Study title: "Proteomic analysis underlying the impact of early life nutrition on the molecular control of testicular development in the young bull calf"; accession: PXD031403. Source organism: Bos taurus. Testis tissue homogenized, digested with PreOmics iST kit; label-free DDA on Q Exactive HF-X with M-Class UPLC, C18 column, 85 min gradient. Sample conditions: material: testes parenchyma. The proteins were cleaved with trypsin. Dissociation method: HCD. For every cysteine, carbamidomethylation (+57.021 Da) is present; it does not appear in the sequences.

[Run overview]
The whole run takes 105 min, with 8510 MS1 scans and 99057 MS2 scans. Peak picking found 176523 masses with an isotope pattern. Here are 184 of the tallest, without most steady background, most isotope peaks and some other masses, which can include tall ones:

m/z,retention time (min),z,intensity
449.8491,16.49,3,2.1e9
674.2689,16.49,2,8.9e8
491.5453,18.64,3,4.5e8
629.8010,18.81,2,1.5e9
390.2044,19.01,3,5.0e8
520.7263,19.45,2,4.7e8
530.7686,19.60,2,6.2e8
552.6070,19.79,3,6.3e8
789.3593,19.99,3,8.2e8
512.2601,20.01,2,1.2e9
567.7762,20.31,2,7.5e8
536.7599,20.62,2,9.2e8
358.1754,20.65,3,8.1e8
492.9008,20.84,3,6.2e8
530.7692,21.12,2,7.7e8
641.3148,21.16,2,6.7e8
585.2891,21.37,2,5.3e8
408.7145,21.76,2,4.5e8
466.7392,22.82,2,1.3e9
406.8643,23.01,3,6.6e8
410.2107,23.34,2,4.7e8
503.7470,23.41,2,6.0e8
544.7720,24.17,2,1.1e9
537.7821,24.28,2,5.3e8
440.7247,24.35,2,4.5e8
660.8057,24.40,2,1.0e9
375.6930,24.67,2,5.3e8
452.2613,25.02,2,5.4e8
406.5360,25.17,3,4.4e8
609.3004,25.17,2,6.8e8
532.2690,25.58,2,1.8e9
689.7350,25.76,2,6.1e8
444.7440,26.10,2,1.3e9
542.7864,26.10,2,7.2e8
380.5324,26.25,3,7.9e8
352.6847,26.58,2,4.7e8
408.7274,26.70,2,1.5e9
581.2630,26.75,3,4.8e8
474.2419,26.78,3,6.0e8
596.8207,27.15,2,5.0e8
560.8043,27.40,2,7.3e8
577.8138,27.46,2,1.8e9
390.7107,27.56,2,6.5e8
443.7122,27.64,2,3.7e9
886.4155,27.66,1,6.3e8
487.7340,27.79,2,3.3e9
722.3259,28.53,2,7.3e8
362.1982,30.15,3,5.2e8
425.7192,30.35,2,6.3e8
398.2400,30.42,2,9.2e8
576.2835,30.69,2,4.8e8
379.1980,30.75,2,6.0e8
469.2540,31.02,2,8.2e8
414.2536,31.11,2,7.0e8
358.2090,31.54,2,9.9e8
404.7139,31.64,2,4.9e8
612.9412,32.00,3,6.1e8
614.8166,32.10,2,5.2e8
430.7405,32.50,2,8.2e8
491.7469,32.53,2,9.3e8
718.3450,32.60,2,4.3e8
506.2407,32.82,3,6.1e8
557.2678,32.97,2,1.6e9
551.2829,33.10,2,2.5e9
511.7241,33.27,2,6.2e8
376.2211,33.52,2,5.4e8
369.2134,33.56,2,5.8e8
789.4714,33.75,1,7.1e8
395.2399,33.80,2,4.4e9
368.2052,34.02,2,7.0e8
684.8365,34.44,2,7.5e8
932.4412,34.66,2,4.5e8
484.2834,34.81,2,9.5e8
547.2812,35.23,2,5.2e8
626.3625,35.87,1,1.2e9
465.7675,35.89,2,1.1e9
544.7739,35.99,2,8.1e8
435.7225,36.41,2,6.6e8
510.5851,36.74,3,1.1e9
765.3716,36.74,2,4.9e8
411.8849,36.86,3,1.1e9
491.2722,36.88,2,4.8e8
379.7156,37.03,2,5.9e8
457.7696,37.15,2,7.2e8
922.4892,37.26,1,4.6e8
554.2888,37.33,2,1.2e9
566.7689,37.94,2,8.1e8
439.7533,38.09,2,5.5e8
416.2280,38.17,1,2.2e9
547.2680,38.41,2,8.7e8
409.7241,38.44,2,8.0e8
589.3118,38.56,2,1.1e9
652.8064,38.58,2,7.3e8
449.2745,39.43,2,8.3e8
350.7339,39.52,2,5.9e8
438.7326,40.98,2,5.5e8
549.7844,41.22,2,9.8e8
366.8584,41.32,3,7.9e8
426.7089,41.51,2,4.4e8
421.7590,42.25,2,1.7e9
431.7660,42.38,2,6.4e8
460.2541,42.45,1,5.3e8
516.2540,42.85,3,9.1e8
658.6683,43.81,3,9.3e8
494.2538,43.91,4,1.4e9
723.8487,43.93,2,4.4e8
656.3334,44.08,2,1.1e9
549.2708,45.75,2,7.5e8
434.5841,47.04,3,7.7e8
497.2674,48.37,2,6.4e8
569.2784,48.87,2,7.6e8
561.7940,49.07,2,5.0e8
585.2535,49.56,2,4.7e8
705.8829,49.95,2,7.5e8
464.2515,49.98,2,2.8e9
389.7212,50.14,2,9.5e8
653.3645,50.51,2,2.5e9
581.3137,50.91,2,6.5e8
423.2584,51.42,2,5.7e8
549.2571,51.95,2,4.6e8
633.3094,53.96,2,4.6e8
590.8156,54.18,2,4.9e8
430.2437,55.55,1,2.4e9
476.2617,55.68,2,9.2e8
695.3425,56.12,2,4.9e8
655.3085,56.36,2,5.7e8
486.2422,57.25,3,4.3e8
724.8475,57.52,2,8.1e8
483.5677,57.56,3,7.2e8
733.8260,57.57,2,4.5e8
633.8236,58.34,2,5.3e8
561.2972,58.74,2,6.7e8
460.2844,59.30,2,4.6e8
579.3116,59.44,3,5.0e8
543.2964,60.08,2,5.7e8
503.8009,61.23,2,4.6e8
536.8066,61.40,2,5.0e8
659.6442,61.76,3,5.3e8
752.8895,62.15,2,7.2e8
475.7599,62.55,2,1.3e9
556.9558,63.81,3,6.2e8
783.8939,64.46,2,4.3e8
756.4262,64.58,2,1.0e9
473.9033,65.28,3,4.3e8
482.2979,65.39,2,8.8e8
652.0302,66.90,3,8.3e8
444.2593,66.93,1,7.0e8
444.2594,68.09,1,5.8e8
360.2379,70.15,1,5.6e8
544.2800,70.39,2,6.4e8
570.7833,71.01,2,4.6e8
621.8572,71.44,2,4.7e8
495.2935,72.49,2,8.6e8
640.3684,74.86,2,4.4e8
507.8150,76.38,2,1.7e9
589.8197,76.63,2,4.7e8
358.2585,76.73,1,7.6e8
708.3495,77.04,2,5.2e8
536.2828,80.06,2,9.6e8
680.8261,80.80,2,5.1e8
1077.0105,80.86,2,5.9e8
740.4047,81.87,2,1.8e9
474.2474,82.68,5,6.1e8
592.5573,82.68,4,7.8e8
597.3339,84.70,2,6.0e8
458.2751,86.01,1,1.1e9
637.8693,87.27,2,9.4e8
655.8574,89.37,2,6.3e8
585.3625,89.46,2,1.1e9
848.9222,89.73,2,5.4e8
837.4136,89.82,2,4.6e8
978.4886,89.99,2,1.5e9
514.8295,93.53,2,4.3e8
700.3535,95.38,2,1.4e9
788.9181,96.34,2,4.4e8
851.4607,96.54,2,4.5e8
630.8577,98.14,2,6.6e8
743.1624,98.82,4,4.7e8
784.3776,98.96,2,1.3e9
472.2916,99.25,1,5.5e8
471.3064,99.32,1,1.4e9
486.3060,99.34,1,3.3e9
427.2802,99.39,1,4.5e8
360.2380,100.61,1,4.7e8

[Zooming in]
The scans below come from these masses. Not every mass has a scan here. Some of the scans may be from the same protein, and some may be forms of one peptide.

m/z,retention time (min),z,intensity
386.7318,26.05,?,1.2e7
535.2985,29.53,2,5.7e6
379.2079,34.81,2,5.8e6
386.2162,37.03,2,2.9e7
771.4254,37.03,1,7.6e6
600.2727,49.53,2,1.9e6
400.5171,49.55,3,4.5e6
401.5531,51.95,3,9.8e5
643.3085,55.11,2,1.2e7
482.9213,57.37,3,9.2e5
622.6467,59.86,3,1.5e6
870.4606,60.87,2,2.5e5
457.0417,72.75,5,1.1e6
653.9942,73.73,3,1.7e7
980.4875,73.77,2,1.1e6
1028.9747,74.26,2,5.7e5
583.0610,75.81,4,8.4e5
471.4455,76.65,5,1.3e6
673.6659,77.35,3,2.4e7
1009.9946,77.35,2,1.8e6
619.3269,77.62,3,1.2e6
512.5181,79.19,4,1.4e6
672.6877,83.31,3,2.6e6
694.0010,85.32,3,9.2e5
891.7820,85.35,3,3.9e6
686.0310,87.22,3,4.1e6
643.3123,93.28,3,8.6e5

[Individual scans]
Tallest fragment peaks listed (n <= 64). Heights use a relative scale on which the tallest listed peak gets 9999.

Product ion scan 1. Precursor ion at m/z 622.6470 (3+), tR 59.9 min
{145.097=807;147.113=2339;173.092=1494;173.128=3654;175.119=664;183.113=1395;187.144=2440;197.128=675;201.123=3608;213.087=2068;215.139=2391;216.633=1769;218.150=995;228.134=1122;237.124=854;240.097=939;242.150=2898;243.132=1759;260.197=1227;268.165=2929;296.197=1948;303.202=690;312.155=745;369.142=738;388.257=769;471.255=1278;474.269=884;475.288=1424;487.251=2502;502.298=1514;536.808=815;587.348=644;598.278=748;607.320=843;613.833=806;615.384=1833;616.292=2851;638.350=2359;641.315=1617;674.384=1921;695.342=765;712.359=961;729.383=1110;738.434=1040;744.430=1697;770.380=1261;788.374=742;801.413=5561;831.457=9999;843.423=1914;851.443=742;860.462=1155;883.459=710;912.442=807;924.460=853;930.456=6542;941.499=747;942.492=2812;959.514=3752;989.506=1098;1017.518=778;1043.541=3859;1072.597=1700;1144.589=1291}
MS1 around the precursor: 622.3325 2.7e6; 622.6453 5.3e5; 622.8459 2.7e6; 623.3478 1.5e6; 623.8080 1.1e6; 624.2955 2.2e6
Fragment annotation: 201.123 is y2-17, 616.292 is y6, 942.492 is y9, 487.251 is y5, 147.113 is y1, 843.423 is y8, 641.315 is b6, 228.134 is b2, 729.383 is y7, 218.150 is y2, 712.359 is b7, 695.342 is b7-17, 598.278 is y6-18, 312.155 is internal PDV
Match: VQANLDAPDVNIEGPDAK
How sure: firm, 99%
Alternative assignments: n/a
Another precursor seems to contribute: ATLQSELNQIK (2+, m/z 622.85): 173.092 is b2, 260.197 is y2, 388.257 is y3, 502.298 is y4, 615.384 is y5, 744.430 is y6, 831.457 is y7, 959.514 is y8, 1072.597 is y9

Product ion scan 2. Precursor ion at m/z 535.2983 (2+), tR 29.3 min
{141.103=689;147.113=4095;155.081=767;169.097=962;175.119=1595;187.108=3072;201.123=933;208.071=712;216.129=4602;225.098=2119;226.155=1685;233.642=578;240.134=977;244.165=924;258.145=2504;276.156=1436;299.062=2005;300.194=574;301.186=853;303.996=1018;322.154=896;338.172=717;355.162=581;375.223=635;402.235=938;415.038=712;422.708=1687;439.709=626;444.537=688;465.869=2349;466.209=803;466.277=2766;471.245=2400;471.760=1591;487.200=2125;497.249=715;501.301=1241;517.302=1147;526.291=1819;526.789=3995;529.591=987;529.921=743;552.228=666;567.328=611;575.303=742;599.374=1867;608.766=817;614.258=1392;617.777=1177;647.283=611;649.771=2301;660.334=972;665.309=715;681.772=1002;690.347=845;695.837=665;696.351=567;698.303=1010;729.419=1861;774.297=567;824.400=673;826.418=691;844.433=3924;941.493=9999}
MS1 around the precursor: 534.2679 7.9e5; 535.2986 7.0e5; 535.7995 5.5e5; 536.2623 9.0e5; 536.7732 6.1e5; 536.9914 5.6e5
Fragment annotation: 941.493 is y9, 147.113 is y1, 526.789 is precursor-17(2+), 844.433 is y8, 258.145 is internal VTG, 471.245 is y9(2+), 729.419 is y7, 526.291 is precursor-18(2+), 226.155 is b2, 501.301 is y5, 240.134 is internal VTG-18, 402.235 is y4, 244.165 is y2, 301.186 is y3, 826.418 is b8
Match: KPDLDVTGPK
How sure: firm, 99%
Alternative assignments: n/a

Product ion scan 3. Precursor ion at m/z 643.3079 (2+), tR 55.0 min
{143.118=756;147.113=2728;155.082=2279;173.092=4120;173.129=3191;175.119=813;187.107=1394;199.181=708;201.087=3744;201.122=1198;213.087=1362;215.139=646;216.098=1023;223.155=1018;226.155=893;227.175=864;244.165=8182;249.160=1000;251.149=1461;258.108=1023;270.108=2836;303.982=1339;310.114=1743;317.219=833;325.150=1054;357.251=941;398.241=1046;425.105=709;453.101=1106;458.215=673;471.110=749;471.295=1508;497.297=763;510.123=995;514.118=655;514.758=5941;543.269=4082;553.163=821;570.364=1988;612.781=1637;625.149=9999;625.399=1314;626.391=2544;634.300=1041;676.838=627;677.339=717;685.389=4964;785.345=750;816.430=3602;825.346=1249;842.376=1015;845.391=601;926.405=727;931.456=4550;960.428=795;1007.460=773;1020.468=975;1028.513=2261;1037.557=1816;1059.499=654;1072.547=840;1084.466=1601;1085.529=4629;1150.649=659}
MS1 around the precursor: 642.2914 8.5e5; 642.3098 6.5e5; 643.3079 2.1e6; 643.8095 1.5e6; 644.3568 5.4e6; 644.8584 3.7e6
Fragment annotation: 244.165 is y2, 514.758 is y9(2+), 685.389 is y6, 1085.529 is y10, 931.456 is y8, 173.092 is a2, 543.269 is y10(2+), 201.087 is b2, 816.430 is y7, 270.108 is internal GPD, 147.113 is y1, 155.082 is internal GP, 1028.513 is y9, 570.364 is y5, 471.295 is y4, 213.087 is internal PD, 634.300 is precursor-18(2+), 258.108 is b3, 357.251 is y3, 226.155 is y2-18
Match: AEGPDMDVNLPK
How sure: firm, 99%
Alternative assignments: n/a

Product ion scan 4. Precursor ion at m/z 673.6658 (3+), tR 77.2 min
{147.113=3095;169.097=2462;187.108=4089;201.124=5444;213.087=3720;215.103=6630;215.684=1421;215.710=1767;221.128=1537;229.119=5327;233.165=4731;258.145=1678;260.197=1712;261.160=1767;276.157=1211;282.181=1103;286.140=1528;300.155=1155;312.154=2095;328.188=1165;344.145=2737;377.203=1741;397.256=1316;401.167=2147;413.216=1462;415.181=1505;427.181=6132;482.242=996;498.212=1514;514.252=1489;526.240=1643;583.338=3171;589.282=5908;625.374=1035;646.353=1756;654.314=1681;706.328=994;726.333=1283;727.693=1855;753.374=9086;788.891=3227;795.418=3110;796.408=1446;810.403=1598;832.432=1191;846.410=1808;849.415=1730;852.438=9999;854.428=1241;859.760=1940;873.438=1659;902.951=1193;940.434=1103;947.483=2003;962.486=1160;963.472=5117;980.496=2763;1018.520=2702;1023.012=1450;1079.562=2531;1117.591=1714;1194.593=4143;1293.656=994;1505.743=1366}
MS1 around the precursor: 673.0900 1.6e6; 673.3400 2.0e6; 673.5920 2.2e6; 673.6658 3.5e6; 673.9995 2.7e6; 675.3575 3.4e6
Fragment annotation: 852.438 is y7, 753.374 is y13(2+), 215.103 is b2, 427.181 is internal PDVD, 589.282 is y10-17(2+), 963.472 is y8-17, 1194.593 is y10, 187.108 is a2, 213.087 is internal PD, 788.891 is y14(2+), 583.338 is y4, 795.418 is y6, 147.113 is y1, 980.496 is y8, 344.145 is internal DID, 1079.562 is y9, 169.097 is internal AP, 312.154 is internal PDV, 846.410 is y15(2+), 260.197 is y2, 654.314 is internal PDVDVQ, 415.181 is internal DIDA, 514.252 is b5, 1505.743 is y13, 397.256 is y3, 726.333 is b7, 902.951 is y16(2+), 328.188 is b3, 962.486 is y8-18, 300.155 is internal IDA, 940.434 is b9, 482.242 is y8-17(2+), 1293.656 is y11
Match: VDIDAPDVDVQGPDWHLK
How sure: firm, 99%
Alternative assignments: n/a
Another precursor seems to contribute: EVVADSVWVDVK (2+, m/z 673.36): 229.119 is b2, 646.353 is y5, 947.483 is y8, 1018.520 is y9, 1117.591 is y10

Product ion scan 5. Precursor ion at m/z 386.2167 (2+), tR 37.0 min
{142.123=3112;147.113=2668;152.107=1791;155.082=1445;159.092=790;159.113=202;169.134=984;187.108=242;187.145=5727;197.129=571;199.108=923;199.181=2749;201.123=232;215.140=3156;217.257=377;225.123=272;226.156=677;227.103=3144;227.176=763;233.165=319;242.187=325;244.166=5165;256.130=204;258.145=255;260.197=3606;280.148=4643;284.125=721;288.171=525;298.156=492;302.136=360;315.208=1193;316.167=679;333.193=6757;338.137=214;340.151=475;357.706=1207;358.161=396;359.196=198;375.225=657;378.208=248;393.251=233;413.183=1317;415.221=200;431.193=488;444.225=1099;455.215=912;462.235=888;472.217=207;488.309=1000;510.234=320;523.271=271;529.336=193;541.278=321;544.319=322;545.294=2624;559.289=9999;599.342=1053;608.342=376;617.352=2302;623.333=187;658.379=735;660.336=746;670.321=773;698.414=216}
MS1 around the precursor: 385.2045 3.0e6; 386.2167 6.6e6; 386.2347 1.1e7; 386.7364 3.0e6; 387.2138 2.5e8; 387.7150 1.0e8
Fragment annotation: 260.197 is y2, 147.113 is y1, 617.352 is y5, 155.082 is b2, 357.706 is y6(2+), 599.342 is y5-18, 488.309 is y4, 284.125 is b3, 375.225 is y3, 242.187 is y2-18, 256.130 is a3
Match: GPEIDLK
How sure: firm, 98%
Alternative assignments: n/a

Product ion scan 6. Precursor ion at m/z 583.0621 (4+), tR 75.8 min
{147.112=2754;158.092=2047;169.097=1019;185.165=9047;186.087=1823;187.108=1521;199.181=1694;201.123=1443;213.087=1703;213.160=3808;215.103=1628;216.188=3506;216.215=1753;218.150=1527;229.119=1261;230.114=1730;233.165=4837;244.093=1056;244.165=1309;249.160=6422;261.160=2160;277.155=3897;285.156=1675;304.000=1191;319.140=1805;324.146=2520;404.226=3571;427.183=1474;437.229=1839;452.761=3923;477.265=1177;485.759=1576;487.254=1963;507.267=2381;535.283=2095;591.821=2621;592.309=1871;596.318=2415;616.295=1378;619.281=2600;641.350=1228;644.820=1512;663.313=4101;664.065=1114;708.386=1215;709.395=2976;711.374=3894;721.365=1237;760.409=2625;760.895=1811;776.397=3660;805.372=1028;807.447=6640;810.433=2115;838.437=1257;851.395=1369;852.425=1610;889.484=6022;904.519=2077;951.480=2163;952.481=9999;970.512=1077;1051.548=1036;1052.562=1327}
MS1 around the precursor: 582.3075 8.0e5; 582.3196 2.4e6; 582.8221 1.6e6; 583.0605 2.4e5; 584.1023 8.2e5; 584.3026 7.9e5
Fragment annotation: 889.484 is b9-18, 711.374 is b7, 147.112 is y1, 760.409 is y13(2+), 596.318 is y10-17(2+), 507.267 is y13(3+), 810.433 is b8, 852.425 is y7
Match: GPKVDVDVPDVDIKGPDWHLK
How sure: tentative, 60%
Alternative assignments: n/a

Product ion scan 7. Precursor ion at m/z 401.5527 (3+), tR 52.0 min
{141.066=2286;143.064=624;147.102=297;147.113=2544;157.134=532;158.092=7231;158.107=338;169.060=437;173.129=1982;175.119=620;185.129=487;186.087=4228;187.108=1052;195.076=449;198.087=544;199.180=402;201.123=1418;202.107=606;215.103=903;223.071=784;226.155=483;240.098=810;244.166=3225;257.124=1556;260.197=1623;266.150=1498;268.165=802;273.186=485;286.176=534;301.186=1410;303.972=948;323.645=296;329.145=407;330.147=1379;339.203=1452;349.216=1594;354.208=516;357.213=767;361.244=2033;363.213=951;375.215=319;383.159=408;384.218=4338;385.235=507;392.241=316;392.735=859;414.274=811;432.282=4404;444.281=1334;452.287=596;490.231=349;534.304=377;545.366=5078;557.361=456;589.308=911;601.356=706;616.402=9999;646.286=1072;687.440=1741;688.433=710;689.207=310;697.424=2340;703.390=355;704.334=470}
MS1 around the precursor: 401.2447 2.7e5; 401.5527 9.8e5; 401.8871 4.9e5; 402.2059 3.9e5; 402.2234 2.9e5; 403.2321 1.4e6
Fragment annotation: 244.166 is y2, 147.113 is y1, 444.281 is y4, 646.286 is b6, 226.155 is y2-18, 557.361 is y5, 323.645 is b6(2+)
Match: MKGDVDISLPK
How sure: good, 90%
Alternative assignments: n/a

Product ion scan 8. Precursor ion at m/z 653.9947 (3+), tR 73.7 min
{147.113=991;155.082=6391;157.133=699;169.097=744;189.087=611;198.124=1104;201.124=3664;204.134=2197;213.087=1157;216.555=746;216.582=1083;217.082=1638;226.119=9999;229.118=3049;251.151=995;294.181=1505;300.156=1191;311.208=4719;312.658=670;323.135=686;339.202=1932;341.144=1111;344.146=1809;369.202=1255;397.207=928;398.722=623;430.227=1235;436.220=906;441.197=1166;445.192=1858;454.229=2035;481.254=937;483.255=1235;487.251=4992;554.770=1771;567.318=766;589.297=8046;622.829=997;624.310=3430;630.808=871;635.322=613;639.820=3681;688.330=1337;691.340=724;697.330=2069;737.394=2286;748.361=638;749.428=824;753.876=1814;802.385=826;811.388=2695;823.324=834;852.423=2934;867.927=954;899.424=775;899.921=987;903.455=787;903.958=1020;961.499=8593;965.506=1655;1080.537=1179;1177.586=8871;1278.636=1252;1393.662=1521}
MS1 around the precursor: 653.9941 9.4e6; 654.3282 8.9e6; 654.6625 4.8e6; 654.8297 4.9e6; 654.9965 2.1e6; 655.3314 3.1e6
Fragment annotation: 226.119 is b3, 1177.586 is y11, 589.297 is y11(2+), 155.082 is b2, 487.251 is y5, 311.208 is a4, 639.820 is y12(2+), 201.124 is internal LD-28, 624.310 is y6, 229.118 is internal LD, 852.423 is y8, 811.388 is y15(2+), 737.394 is y7, 204.134 is y2, 697.330 is y13(2+), 454.229 is b5, 339.202 is b4, 445.192 is internal DIDT, 753.876 is y14(2+), 344.146 is internal DID, 965.506 is y9, 217.082 is internal DT, 1393.662 is y13, 688.330 is y13-18(2+), 369.202 is y7(2+), 1278.636 is y12, 483.255 is y9(2+), 430.227 is y4, 300.156 is internal ALD, 1080.537 is y10, 441.197 is internal PDID, 213.087 is internal PD, 341.144 is internal GPEG, 198.124 is a3, 903.958 is y17(2+) 13C, 251.151 is internal IH, 147.113 is y1, 867.927 is y16(2+), 397.207 is internal PALD, 436.220 is b5-18, 630.808 is y12-18(2+), 802.385 is y15-18(2+), 903.455 is y17(2+), 567.318 is b6, 169.097 is internal PA, 691.340 is internal PDIDIH, 312.658 is y6(2+), 189.087 is internal DT-28
Match: GPALDIDTPDIDIHGPEGK
How sure: firm, 99%
Alternative assignments: n/a

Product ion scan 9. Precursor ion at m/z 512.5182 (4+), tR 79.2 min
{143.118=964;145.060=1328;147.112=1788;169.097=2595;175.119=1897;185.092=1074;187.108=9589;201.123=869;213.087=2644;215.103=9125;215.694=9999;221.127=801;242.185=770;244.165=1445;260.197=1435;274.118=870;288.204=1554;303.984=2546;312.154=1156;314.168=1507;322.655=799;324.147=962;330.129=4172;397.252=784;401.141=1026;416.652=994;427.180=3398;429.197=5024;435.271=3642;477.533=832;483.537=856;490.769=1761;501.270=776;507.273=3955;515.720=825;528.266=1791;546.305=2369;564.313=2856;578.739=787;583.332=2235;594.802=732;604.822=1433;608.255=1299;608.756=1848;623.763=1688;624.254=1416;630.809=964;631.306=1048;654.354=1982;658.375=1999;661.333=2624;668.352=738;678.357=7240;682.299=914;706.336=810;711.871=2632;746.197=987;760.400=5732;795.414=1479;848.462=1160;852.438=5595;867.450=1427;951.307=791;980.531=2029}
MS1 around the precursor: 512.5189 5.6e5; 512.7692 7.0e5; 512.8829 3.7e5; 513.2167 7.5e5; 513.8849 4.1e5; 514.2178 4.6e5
Fragment annotation: 187.108 is a2, 215.103 is b2, 760.400 is y13(2+), 852.438 is y7, 429.197 is b4, 330.129 is internal DVD, 507.273 is y13(3+), 427.180 is internal DVPD, 213.087 is internal PD, 711.871 is y12(2+), 583.332 is y4, 980.531 is y8, 654.354 is y11(2+), 528.266 is b5, 147.112 is y1, 490.769 is y8(2+), 314.168 is b3, 795.414 is y6, 260.197 is y2, 604.822 is y10(2+), 867.450 is y15(2+), 312.154 is internal DVP, 185.092 is internal PD-28, 324.147 is internal WH, 397.252 is y3, 242.185 is y2-18
Match: VDVDVPDVDIKGPDWHLK
How sure: firm, 99%
Alternative assignments: n/a

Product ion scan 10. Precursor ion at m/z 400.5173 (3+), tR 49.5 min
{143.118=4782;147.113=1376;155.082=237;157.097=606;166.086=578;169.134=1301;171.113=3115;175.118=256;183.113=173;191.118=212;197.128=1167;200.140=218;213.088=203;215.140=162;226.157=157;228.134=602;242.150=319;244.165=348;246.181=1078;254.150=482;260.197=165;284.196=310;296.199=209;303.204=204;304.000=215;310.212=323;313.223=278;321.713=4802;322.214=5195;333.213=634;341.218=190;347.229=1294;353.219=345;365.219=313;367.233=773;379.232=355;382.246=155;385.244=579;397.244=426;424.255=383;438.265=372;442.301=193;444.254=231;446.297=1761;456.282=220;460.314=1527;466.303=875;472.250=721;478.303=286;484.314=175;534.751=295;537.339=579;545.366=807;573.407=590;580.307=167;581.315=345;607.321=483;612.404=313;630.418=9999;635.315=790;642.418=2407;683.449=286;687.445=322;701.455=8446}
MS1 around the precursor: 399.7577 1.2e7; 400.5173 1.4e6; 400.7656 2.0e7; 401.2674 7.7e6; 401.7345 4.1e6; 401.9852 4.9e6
Fragment annotation: 147.113 is y1, 244.165 is y2, 534.751 is y9(2+), 226.157 is y2-18
Match: MPDMHVNMPK
How sure: good, 90%
Alternative assignments: n/a

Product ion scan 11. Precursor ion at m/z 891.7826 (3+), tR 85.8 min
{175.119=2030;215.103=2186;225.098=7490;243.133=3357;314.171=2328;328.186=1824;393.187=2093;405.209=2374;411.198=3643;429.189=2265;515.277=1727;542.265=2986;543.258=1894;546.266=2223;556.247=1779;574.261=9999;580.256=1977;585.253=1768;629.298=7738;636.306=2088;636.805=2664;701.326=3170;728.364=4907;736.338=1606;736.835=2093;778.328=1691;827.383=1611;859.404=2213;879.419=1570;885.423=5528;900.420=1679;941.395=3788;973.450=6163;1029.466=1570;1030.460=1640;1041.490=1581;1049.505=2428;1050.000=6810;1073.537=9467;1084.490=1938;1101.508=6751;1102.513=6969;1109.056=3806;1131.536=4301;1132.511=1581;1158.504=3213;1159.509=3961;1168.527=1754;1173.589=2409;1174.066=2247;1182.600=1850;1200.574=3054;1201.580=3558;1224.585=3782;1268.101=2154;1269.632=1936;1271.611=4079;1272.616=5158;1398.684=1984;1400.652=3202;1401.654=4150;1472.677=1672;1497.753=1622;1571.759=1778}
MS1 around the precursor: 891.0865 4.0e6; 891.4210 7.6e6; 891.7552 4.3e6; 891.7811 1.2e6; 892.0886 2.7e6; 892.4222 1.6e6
Fragment annotation: 1073.537 is y20(2+), 1109.056 is y21(2+), 215.103 is b2, 1398.684 is y13, 1269.632 is y12, 1182.600 is y11, 328.186 is b3, 1497.753 is y14
Match: VDLEAPSLDVHVESPDVNIEGPDVK
How sure: good, 90%
Alternative assignments: n/a
Another precursor seems to contribute: HSSVYPTQEELEAVQNMVSHTER (3+, m/z 891.09): 175.119 is y1, 225.098 is b2, 405.209 is y3, 411.198 is b4, 542.265 is y4, 574.261 is b5, 629.298 is y5, 728.364 is y6, 859.404 is y7, 900.420 is b8, 973.450 is y8, 1029.466 is b9, 1101.508 is y9, 1158.504 is b10, 1200.574 is y10, 1271.611 is y11, 1400.652 is y12

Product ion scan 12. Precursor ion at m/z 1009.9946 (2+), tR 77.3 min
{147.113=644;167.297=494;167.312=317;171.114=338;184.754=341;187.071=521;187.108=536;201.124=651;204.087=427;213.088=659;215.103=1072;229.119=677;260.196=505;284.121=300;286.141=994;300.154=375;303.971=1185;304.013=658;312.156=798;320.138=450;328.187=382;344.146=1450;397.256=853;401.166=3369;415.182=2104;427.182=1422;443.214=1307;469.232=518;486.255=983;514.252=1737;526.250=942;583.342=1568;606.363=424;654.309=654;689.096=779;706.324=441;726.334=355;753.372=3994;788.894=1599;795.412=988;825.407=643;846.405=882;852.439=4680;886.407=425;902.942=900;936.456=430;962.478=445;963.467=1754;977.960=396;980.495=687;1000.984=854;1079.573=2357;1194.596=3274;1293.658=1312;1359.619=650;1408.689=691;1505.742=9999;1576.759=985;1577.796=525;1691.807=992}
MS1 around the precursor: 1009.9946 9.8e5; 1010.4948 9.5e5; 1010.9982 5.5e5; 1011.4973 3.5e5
Same neutral mass as scan 4, in a different charge state and at about the same time. Recurring here: scan 4's y9, y10, y11, y13, y13(2+), y14(2+), y15(2+) and y16(2+).
Fragment annotation: 1505.742 is y13, 852.439 is y7, 753.372 is y13(2+), 1194.596 is y10, 1079.573 is y9, 415.182 is internal DIDA, 963.467 is y8-17, 514.252 is b5, 788.894 is y14(2+), 583.342 is y4, 344.146 is internal DID, 427.182 is internal PDVD, 1293.658 is y11, 443.214 is b4, 215.103 is b2, 1691.807 is y15, 795.412 is y6, 486.255 is a5, 526.250 is internal PDVDV, 902.942 is y16(2+), 846.405 is y15(2+), 1000.984 is precursor-18(2+), 397.256 is y3, 312.156 is internal PDV, 1408.689 is y12, 980.495 is y8, 229.119 is internal DI, 213.088 is internal PD, 654.309 is internal PDVDVQ, 201.124 is internal DI-28, 147.113 is y1, 825.407 is b8, 187.108 is a2, 187.071 is internal DA, 260.196 is y2, 962.478 is y8-18, 328.187 is b3, 300.154 is internal IDA, 726.334 is b7
Match: VDIDAPDVDVQGPDWHLK
How sure: firm, 99%
Alternative assignments: n/a

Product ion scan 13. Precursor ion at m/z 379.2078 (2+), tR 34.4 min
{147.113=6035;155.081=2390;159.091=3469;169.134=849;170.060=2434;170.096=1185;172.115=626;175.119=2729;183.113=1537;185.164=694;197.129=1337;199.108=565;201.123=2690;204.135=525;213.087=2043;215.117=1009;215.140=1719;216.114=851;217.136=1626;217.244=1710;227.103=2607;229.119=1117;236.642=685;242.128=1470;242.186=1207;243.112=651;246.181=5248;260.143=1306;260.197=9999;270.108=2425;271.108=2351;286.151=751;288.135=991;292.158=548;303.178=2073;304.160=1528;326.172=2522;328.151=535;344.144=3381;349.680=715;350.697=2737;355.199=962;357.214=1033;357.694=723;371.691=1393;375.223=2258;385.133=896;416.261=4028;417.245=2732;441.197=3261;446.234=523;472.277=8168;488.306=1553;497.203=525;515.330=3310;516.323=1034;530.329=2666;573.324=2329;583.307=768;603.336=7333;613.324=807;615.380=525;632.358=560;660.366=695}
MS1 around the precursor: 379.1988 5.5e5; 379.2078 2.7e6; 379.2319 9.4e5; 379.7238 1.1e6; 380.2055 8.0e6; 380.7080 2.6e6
Fragment annotation: 260.197 is y2, 603.336 is y5, 147.113 is y1, 344.144 is internal DID, 441.197 is internal PDID, 350.697 is y6(2+), 326.172 is internal PDI, 270.108 is b3, 155.081 is b2, 375.223 is y3, 488.306 is y4, 242.186 is y2-18, 357.214 is y3-18
Match: GPDIDIK
How sure: firm, 99%
Alternative assignments: n/a

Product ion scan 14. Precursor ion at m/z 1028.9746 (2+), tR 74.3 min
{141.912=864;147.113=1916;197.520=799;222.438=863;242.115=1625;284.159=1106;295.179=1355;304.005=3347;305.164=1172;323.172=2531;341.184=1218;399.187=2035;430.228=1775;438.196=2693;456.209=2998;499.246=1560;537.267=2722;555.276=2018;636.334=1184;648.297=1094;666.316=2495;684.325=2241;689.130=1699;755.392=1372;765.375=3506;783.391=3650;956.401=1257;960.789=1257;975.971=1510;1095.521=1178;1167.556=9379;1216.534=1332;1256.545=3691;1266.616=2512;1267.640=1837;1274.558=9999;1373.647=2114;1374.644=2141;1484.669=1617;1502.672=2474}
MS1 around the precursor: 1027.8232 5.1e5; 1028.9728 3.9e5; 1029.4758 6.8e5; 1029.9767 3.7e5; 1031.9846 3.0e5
Fragment annotation: 1274.558 is y11, 1256.545 is y11-18, 783.391 is b8, 765.375 is b8-18, 456.209 is b5, 537.267 is b6-18, 438.196 is b5-18, 323.172 is b4-18, 666.316 is b7-18, 1502.672 is y13, 684.325 is b7, 1374.644 is y12 13C, 1373.647 is y12, 399.187 is internal PSVD, 555.276 is b6, 147.113 is y1, 430.228 is y4, 242.115 is b3, 1484.669 is y13-18, 755.392 is a8, 341.184 is b4
Match: GPSVDVEVP[Oxidation]DVDLECPDAK
How sure: speculative, 35%
Alternative assignments: n/a

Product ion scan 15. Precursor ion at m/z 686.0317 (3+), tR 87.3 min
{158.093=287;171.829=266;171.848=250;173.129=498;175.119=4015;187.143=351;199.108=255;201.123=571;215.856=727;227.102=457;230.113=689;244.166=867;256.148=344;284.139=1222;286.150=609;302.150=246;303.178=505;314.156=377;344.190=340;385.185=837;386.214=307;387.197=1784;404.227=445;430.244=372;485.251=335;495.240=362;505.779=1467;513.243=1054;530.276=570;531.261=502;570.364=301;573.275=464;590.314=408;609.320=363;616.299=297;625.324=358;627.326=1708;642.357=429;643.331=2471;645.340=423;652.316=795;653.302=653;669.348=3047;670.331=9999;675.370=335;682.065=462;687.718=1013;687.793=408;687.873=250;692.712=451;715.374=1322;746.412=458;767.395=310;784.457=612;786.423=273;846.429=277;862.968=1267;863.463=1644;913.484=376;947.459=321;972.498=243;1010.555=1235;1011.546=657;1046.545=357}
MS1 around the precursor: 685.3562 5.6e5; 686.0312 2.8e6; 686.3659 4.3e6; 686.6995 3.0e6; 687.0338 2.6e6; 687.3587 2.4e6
Fragment annotation: 863.463 is y16(2+) 13C, 505.779 is y9(2+), 862.968 is y16(2+), 1010.555 is y9, 244.166 is y2, 784.457 is y7, 201.123 is b2, 173.129 is a2, 314.156 is b3-18, 913.484 is y8, 1046.545 is b10, 947.459 is b9, 570.364 is y5
Match: ISMPGFKGEVPEVDVNLPK
How sure: good, 90%
Alternative assignments: n/a

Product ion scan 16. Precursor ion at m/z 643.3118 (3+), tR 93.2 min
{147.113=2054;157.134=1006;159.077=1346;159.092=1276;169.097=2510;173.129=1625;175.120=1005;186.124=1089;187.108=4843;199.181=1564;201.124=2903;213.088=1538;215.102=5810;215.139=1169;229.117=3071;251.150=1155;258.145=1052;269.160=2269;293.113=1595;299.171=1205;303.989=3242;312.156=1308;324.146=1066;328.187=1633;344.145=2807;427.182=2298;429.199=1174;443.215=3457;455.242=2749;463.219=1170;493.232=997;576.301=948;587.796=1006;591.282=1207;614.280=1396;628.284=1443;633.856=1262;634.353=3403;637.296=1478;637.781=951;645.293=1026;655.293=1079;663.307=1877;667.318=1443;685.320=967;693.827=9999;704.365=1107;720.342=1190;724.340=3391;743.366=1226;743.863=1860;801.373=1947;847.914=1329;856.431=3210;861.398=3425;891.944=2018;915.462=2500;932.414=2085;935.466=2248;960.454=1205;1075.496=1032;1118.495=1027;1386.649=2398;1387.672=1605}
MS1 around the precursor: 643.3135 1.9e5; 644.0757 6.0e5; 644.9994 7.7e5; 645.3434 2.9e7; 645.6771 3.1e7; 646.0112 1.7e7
Fragment annotation: 693.827 is y12(2+), 215.102 is b2, 187.108 is a2, 443.215 is b4, 861.398 is y7, 724.340 is y6, 344.145 is internal DID, 455.242 is y3, 1386.649 is y12, 427.182 is internal DVPD, 269.160 is y2, 663.307 is internal PDVDVH, 743.863 is y13(2+) 13C, 328.187 is b3, 637.296 is precursor-18(3+), 667.318 is y5, 312.156 is internal DVP, 159.092 is immonium W, 743.366 is y13(2+), 960.454 is y8, 429.199 is internal DVDV, 251.150 is y2-18, 1075.496 is y9, 645.293 is y11(2+), 587.796 is y10(2+)
Match: VDIDVPDVDVHGPDWHL
How sure: firm, 99%
Alternative assignments: n/a

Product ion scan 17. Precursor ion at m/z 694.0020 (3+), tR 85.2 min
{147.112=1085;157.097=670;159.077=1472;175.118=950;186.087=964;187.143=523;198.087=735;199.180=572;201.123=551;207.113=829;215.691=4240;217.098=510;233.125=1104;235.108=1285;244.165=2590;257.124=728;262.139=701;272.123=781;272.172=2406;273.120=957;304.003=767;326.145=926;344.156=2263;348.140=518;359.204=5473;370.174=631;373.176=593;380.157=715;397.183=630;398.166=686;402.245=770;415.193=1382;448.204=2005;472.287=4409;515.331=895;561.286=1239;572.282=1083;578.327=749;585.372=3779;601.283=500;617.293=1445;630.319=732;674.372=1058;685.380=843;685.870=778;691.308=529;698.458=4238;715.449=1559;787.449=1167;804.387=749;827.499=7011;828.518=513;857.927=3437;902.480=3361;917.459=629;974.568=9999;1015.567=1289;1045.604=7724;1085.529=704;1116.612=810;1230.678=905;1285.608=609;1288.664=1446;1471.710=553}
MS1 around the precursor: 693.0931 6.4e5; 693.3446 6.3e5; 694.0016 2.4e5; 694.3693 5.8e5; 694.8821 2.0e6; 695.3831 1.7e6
Relative to scan 3, the neutral mass is about 794.38 Da heavier. The peaks in common include scan 3's y1, y2 and y10.
Fragment annotation: 857.927 is y16(2+), 244.165 is y2, 235.108 is b2, 147.112 is y1, 572.282 is y16(3+), 207.113 is a2, 1085.529 is y10, 1285.608 is y12, 348.140 is b3-18, 217.098 is b2-18
Match: FSMPGFKAEGPDMDVNLPK
How sure: good, 90%
Alternative assignments: n/a
Another precursor seems to contribute: ASGQAFELILSPR (2+, m/z 694.88): 159.077 is b2, 175.118 is y1, 272.172 is y2, 344.156 is b4, 359.204 is y3, 415.193 is b5, 472.287 is y4, 585.372 is y5, 691.308 is b7, 698.458 is y6, 804.387 is b8, 827.499 is y7, 974.568 is y8, 1045.604 is y9, 1230.678 is y11

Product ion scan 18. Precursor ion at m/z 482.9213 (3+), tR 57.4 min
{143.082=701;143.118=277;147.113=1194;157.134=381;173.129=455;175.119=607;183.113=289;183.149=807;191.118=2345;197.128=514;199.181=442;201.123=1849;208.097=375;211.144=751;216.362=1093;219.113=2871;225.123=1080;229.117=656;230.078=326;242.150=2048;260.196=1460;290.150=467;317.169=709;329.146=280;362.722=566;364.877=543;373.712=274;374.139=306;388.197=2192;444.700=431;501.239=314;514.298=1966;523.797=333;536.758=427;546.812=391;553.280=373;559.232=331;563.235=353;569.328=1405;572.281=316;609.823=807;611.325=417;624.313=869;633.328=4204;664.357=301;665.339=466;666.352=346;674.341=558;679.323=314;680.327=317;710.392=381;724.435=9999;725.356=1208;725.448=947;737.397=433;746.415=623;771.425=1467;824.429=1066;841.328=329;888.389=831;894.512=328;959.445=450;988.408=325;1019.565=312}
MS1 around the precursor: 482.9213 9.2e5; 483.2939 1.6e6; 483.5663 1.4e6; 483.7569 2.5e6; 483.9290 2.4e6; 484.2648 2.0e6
Compared with scan 5, this peptide measures about 675.32 Da heavier. The peaks in common include that scan's y1 and y2. Shifted by that mass: scan 5's b3 to 959.445 (b9 here).
Fragment annotation: 201.123 is a2, 771.425 is y7, 260.196 is y2, 147.113 is y1, 609.823 is y11(2+), 229.117 is b2, 674.341 is y12(2+), 665.339 is y12-18(2+), 959.445 is b9, 523.797 is y9(2+)
Match: VEGDFKGPEIDLK
How sure: firm, 99%
Alternative assignments: n/a

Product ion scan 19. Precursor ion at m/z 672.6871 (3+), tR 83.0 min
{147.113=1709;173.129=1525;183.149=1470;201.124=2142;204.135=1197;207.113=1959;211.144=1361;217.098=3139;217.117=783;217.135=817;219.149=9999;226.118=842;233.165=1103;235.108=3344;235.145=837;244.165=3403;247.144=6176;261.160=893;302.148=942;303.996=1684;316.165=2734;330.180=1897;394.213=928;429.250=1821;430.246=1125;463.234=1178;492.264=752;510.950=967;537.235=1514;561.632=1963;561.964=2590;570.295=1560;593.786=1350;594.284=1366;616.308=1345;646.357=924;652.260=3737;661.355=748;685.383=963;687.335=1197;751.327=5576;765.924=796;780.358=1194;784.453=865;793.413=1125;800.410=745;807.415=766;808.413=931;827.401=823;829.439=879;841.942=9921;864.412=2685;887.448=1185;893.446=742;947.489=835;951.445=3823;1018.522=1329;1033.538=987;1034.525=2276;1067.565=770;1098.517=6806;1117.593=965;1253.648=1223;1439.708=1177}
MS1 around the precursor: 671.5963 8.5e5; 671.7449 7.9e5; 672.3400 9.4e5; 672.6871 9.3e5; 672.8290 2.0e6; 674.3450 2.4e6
Fragment annotation: 841.942 is y16(2+), 244.165 is y2, 235.108 is b2, 217.098 is b2-18, 316.165 is b3-18, 561.964 is y16(3+) 13C, 561.632 is y16(3+), 207.113 is a2, 147.113 is y1, 616.308 is internal PGFKGE, 1253.648 is y12, 430.246 is internal PGFK, 793.413 is y15(2+), 685.383 is y6, 302.148 is internal PGF, 784.453 is y7, 1067.565 is y10
Match: FSVPGFKGEGPEVDVNLPK
How sure: firm, 99%
Alternative assignments: n/a
Another precursor seems to contribute: EVVADSVWVDVK (2+, m/z 673.36): 646.357 is y5, 947.489 is y8, 1018.522 is y9, 1117.593 is y10

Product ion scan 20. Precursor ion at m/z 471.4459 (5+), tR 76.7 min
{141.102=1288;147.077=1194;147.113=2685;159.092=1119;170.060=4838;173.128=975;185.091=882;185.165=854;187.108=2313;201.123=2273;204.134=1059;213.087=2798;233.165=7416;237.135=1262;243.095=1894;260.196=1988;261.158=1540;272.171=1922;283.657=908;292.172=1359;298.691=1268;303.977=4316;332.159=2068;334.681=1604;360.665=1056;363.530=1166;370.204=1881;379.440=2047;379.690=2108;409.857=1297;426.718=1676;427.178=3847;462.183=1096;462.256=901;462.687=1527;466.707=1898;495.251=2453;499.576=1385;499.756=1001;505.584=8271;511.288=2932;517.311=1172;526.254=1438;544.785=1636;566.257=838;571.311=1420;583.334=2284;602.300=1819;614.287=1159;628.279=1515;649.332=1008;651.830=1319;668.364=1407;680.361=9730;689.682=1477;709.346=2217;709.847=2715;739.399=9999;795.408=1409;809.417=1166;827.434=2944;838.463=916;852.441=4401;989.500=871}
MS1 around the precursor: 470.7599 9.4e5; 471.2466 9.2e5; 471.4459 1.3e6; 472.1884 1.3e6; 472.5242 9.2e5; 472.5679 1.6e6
Fragment annotation: 739.399 is b7, 680.361 is y5-18, 505.584 is y13(3+), 852.441 is y7, 511.288 is b5, 213.087 is internal PD, 709.847 is y12(2+) 13C, 147.113 is y1, 495.251 is y8(2+), 583.334 is y4, 709.346 is y12(2+), 260.196 is y2, 370.204 is b7(2+), 602.300 is y10(2+), 426.718 is y7(2+), 544.785 is y9(2+), 526.254 is internal PDVDV, 795.408 is y6, 668.364 is internal PKVDID, 292.172 is y4(2+), 651.830 is y11(2+), 141.102 is a2, 237.135 is internal VH, 363.530 is y9(3+), 159.092 is immonium W, 838.463 is b8, 283.657 is y4-17(2+), 185.091 is internal PD-28, 989.500 is y8
Match: APKVDIDVPDVDVHGPDWHLK with an M+1 precursor
How sure: firm, 99%
Alternative assignments: n/a

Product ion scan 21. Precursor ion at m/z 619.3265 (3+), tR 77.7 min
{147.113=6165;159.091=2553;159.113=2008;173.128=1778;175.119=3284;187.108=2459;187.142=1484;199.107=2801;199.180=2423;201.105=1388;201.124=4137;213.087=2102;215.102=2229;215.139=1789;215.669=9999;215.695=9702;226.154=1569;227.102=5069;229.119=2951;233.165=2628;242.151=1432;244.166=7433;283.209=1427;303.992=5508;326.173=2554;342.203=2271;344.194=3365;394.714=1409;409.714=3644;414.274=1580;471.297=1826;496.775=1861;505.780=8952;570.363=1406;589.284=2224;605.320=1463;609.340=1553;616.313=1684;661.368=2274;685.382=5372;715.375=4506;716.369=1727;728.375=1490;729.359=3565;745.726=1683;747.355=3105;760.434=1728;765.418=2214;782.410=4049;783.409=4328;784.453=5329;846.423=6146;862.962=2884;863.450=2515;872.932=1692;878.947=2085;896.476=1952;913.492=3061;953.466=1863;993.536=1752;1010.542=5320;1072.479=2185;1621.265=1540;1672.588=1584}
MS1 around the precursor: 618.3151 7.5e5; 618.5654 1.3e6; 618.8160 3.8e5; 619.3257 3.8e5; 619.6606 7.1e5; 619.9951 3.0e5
Compared with scan 15, the neutral mass is about 200.12 Da lighter. The peaks in common include scan 15's y2, y5, y7, y8, y9, y9(2+) and y16(2+). Moved by the same mass: that scan's b9 to 747.355 (b7 here), b10 to 846.423 (b8 here).
Fragment annotation: 505.780 is y9(2+), 244.166 is y2, 147.113 is y1, 846.423 is b8, 685.382 is y6, 784.453 is y7, 1010.542 is y9, 747.355 is b7, 913.492 is y8, 862.962 is y16(2+), 326.173 is internal EVP, 896.476 is y8-17, 496.775 is y9-18(2+), 471.297 is y4, 993.536 is y9-17, 616.313 is internal PGFKGE, 226.154 is y2-18, 570.363 is y5, 201.105 is a2
Match: MPGFKGEVPEVDVNLPK
How sure: firm, 99%
Alternative assignments: n/a

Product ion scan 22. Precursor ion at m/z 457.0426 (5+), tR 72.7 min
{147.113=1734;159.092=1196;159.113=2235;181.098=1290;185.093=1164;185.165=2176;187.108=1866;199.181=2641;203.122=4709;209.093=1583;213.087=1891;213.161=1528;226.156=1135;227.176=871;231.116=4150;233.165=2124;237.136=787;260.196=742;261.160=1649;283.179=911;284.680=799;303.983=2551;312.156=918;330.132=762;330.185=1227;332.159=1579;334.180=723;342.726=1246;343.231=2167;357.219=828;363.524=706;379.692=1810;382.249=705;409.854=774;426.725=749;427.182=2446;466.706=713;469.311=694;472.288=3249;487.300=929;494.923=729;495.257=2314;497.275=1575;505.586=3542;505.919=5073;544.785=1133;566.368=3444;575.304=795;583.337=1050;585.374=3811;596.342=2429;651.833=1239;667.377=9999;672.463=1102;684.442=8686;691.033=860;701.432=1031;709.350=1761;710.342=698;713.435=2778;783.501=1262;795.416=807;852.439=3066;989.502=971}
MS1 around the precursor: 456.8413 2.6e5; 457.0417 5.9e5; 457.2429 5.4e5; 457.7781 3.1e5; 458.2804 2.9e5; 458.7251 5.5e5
Fragment annotation: 667.377 is b7, 505.919 is y13(3+) 13C, 505.586 is y13(3+), 852.439 is y7, 427.182 is internal PDVD, 596.342 is b6, 495.257 is y8(2+), 709.350 is y12(2+), 147.113 is y1, 497.275 is b5, 651.833 is y11(2+), 159.092 is immonium W, 544.785 is y9(2+), 583.337 is y4, 989.502 is y8, 312.156 is internal VPD, 283.179 is b3, 795.416 is y6, 330.132 is internal DVD, 426.725 is y7(2+), 260.196 is y2, 363.524 is y9(3+), 382.249 is b4
Match: GPKVDVAVPDVDVHGPDWHLK with an M+1 precursor
How sure: firm, 99%
Alternative assignments: n/a

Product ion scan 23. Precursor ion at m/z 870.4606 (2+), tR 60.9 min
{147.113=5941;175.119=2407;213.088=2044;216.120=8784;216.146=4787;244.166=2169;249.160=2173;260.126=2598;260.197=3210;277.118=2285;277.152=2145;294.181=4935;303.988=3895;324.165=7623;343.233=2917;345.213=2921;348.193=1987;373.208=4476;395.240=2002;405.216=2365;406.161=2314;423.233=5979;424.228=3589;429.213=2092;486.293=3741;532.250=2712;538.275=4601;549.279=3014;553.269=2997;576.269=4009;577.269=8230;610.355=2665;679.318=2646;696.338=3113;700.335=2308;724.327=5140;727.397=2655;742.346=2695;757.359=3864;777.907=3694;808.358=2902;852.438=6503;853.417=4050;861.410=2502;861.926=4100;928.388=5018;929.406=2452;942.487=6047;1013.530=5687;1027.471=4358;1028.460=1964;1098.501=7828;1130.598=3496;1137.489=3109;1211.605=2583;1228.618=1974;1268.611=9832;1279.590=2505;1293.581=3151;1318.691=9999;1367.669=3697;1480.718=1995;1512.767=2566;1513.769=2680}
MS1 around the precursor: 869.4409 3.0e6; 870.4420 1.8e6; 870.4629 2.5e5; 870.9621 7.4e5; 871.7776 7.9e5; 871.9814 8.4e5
Fragment annotation: 942.487 is y9, 147.113 is y1, 1013.530 is y10, 260.197 is y2, 1513.769 is y15 13C, 727.397 is b7, 1512.767 is y15, 1480.718 is b15
Match: VKGDLDVAGPNLEGDLK
How sure: good, 90%
Alternative assignments: n/a

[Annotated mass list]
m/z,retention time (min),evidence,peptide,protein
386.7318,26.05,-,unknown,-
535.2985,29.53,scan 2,KPDLDVTGPK,AHNAK
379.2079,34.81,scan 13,GPDIDIK,AHNAK
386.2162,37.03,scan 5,GPEIDLK,AHNAK
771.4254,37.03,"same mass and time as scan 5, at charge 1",GPEIDLK,AHNAK
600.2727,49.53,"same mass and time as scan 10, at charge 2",MPDMHVNMPK,AHNAK
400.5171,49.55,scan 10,MPDMHVNMPK,AHNAK
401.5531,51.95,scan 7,MKGDVDISLPK,AHNAK
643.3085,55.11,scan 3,AEGPDMDVNLPK,AHNAK
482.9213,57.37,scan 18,VEGDFKGPEIDLK,AHNAK
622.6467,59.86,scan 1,VQANLDAPDVNIEGPDAK,AHNAK
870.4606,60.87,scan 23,VKGDLDVAGPNLEGDLK,AHNAK
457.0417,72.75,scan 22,GPKVDVAVPDVDVHGPDWHLK with an M+1 precursor,AHNAK
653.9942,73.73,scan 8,GPALDIDTPDIDIHGPEGK,AHNAK
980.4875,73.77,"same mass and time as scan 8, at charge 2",GPALDIDTPDIDIHGPEGK,AHNAK
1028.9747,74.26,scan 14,GPSVDVEVP[Oxidation]DVDLECPDAK (only a guess),"AHNAK, if the peptide is right"
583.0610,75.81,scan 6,GPKVDVDVPDVDIKGPDWHLK (uncertain),"AHNAK, if the peptide is right"
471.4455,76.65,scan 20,APKVDIDVPDVDVHGPDWHLK with an M+1 precursor,AHNAK
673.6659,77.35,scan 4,VDIDAPDVDVQGPDWHLK,AHNAK
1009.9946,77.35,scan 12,VDIDAPDVDVQGPDWHLK,AHNAK
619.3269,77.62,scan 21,MPGFKGEVPEVDVNLPK,AHNAK
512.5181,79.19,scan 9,VDVDVPDVDIKGPDWHLK,AHNAK
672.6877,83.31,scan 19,FSVPGFKGEGPEVDVNLPK,AHNAK
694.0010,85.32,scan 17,FSMPGFKAEGPDMDVNLPK,AHNAK
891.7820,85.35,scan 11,VDLEAPSLDVHVESPDVNIEGPDVK,AHNAK
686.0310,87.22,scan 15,ISMPGFKGEVPEVDVNLPK,AHNAK
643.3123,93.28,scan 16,VDIDVPDVDVHGPDWHL,AHNAK

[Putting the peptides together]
- Scans 1, 2, 3, 4, 5, 7, 8, 9, 10, 11, 12, 13, 15, 16, 17, 18, 19, 20, 21, 22 and 23: 20 peptides of AHNAK nucleoprotein (AHNAK, A0A3Q1NE82). These scans cover residues 1520-1538, 1952-1969, 2541-2561, 2570-2588, 2656-2668, 2925-2945, 2954-2972, 3079-3088, 3171-3180, 3225-3241, 3370-3376, 3656-3673, 4141-4151, 4299-4317, 4691-4715 and 4908-4925 of its 5640 residues. Scans 6 and 14 may belong here too.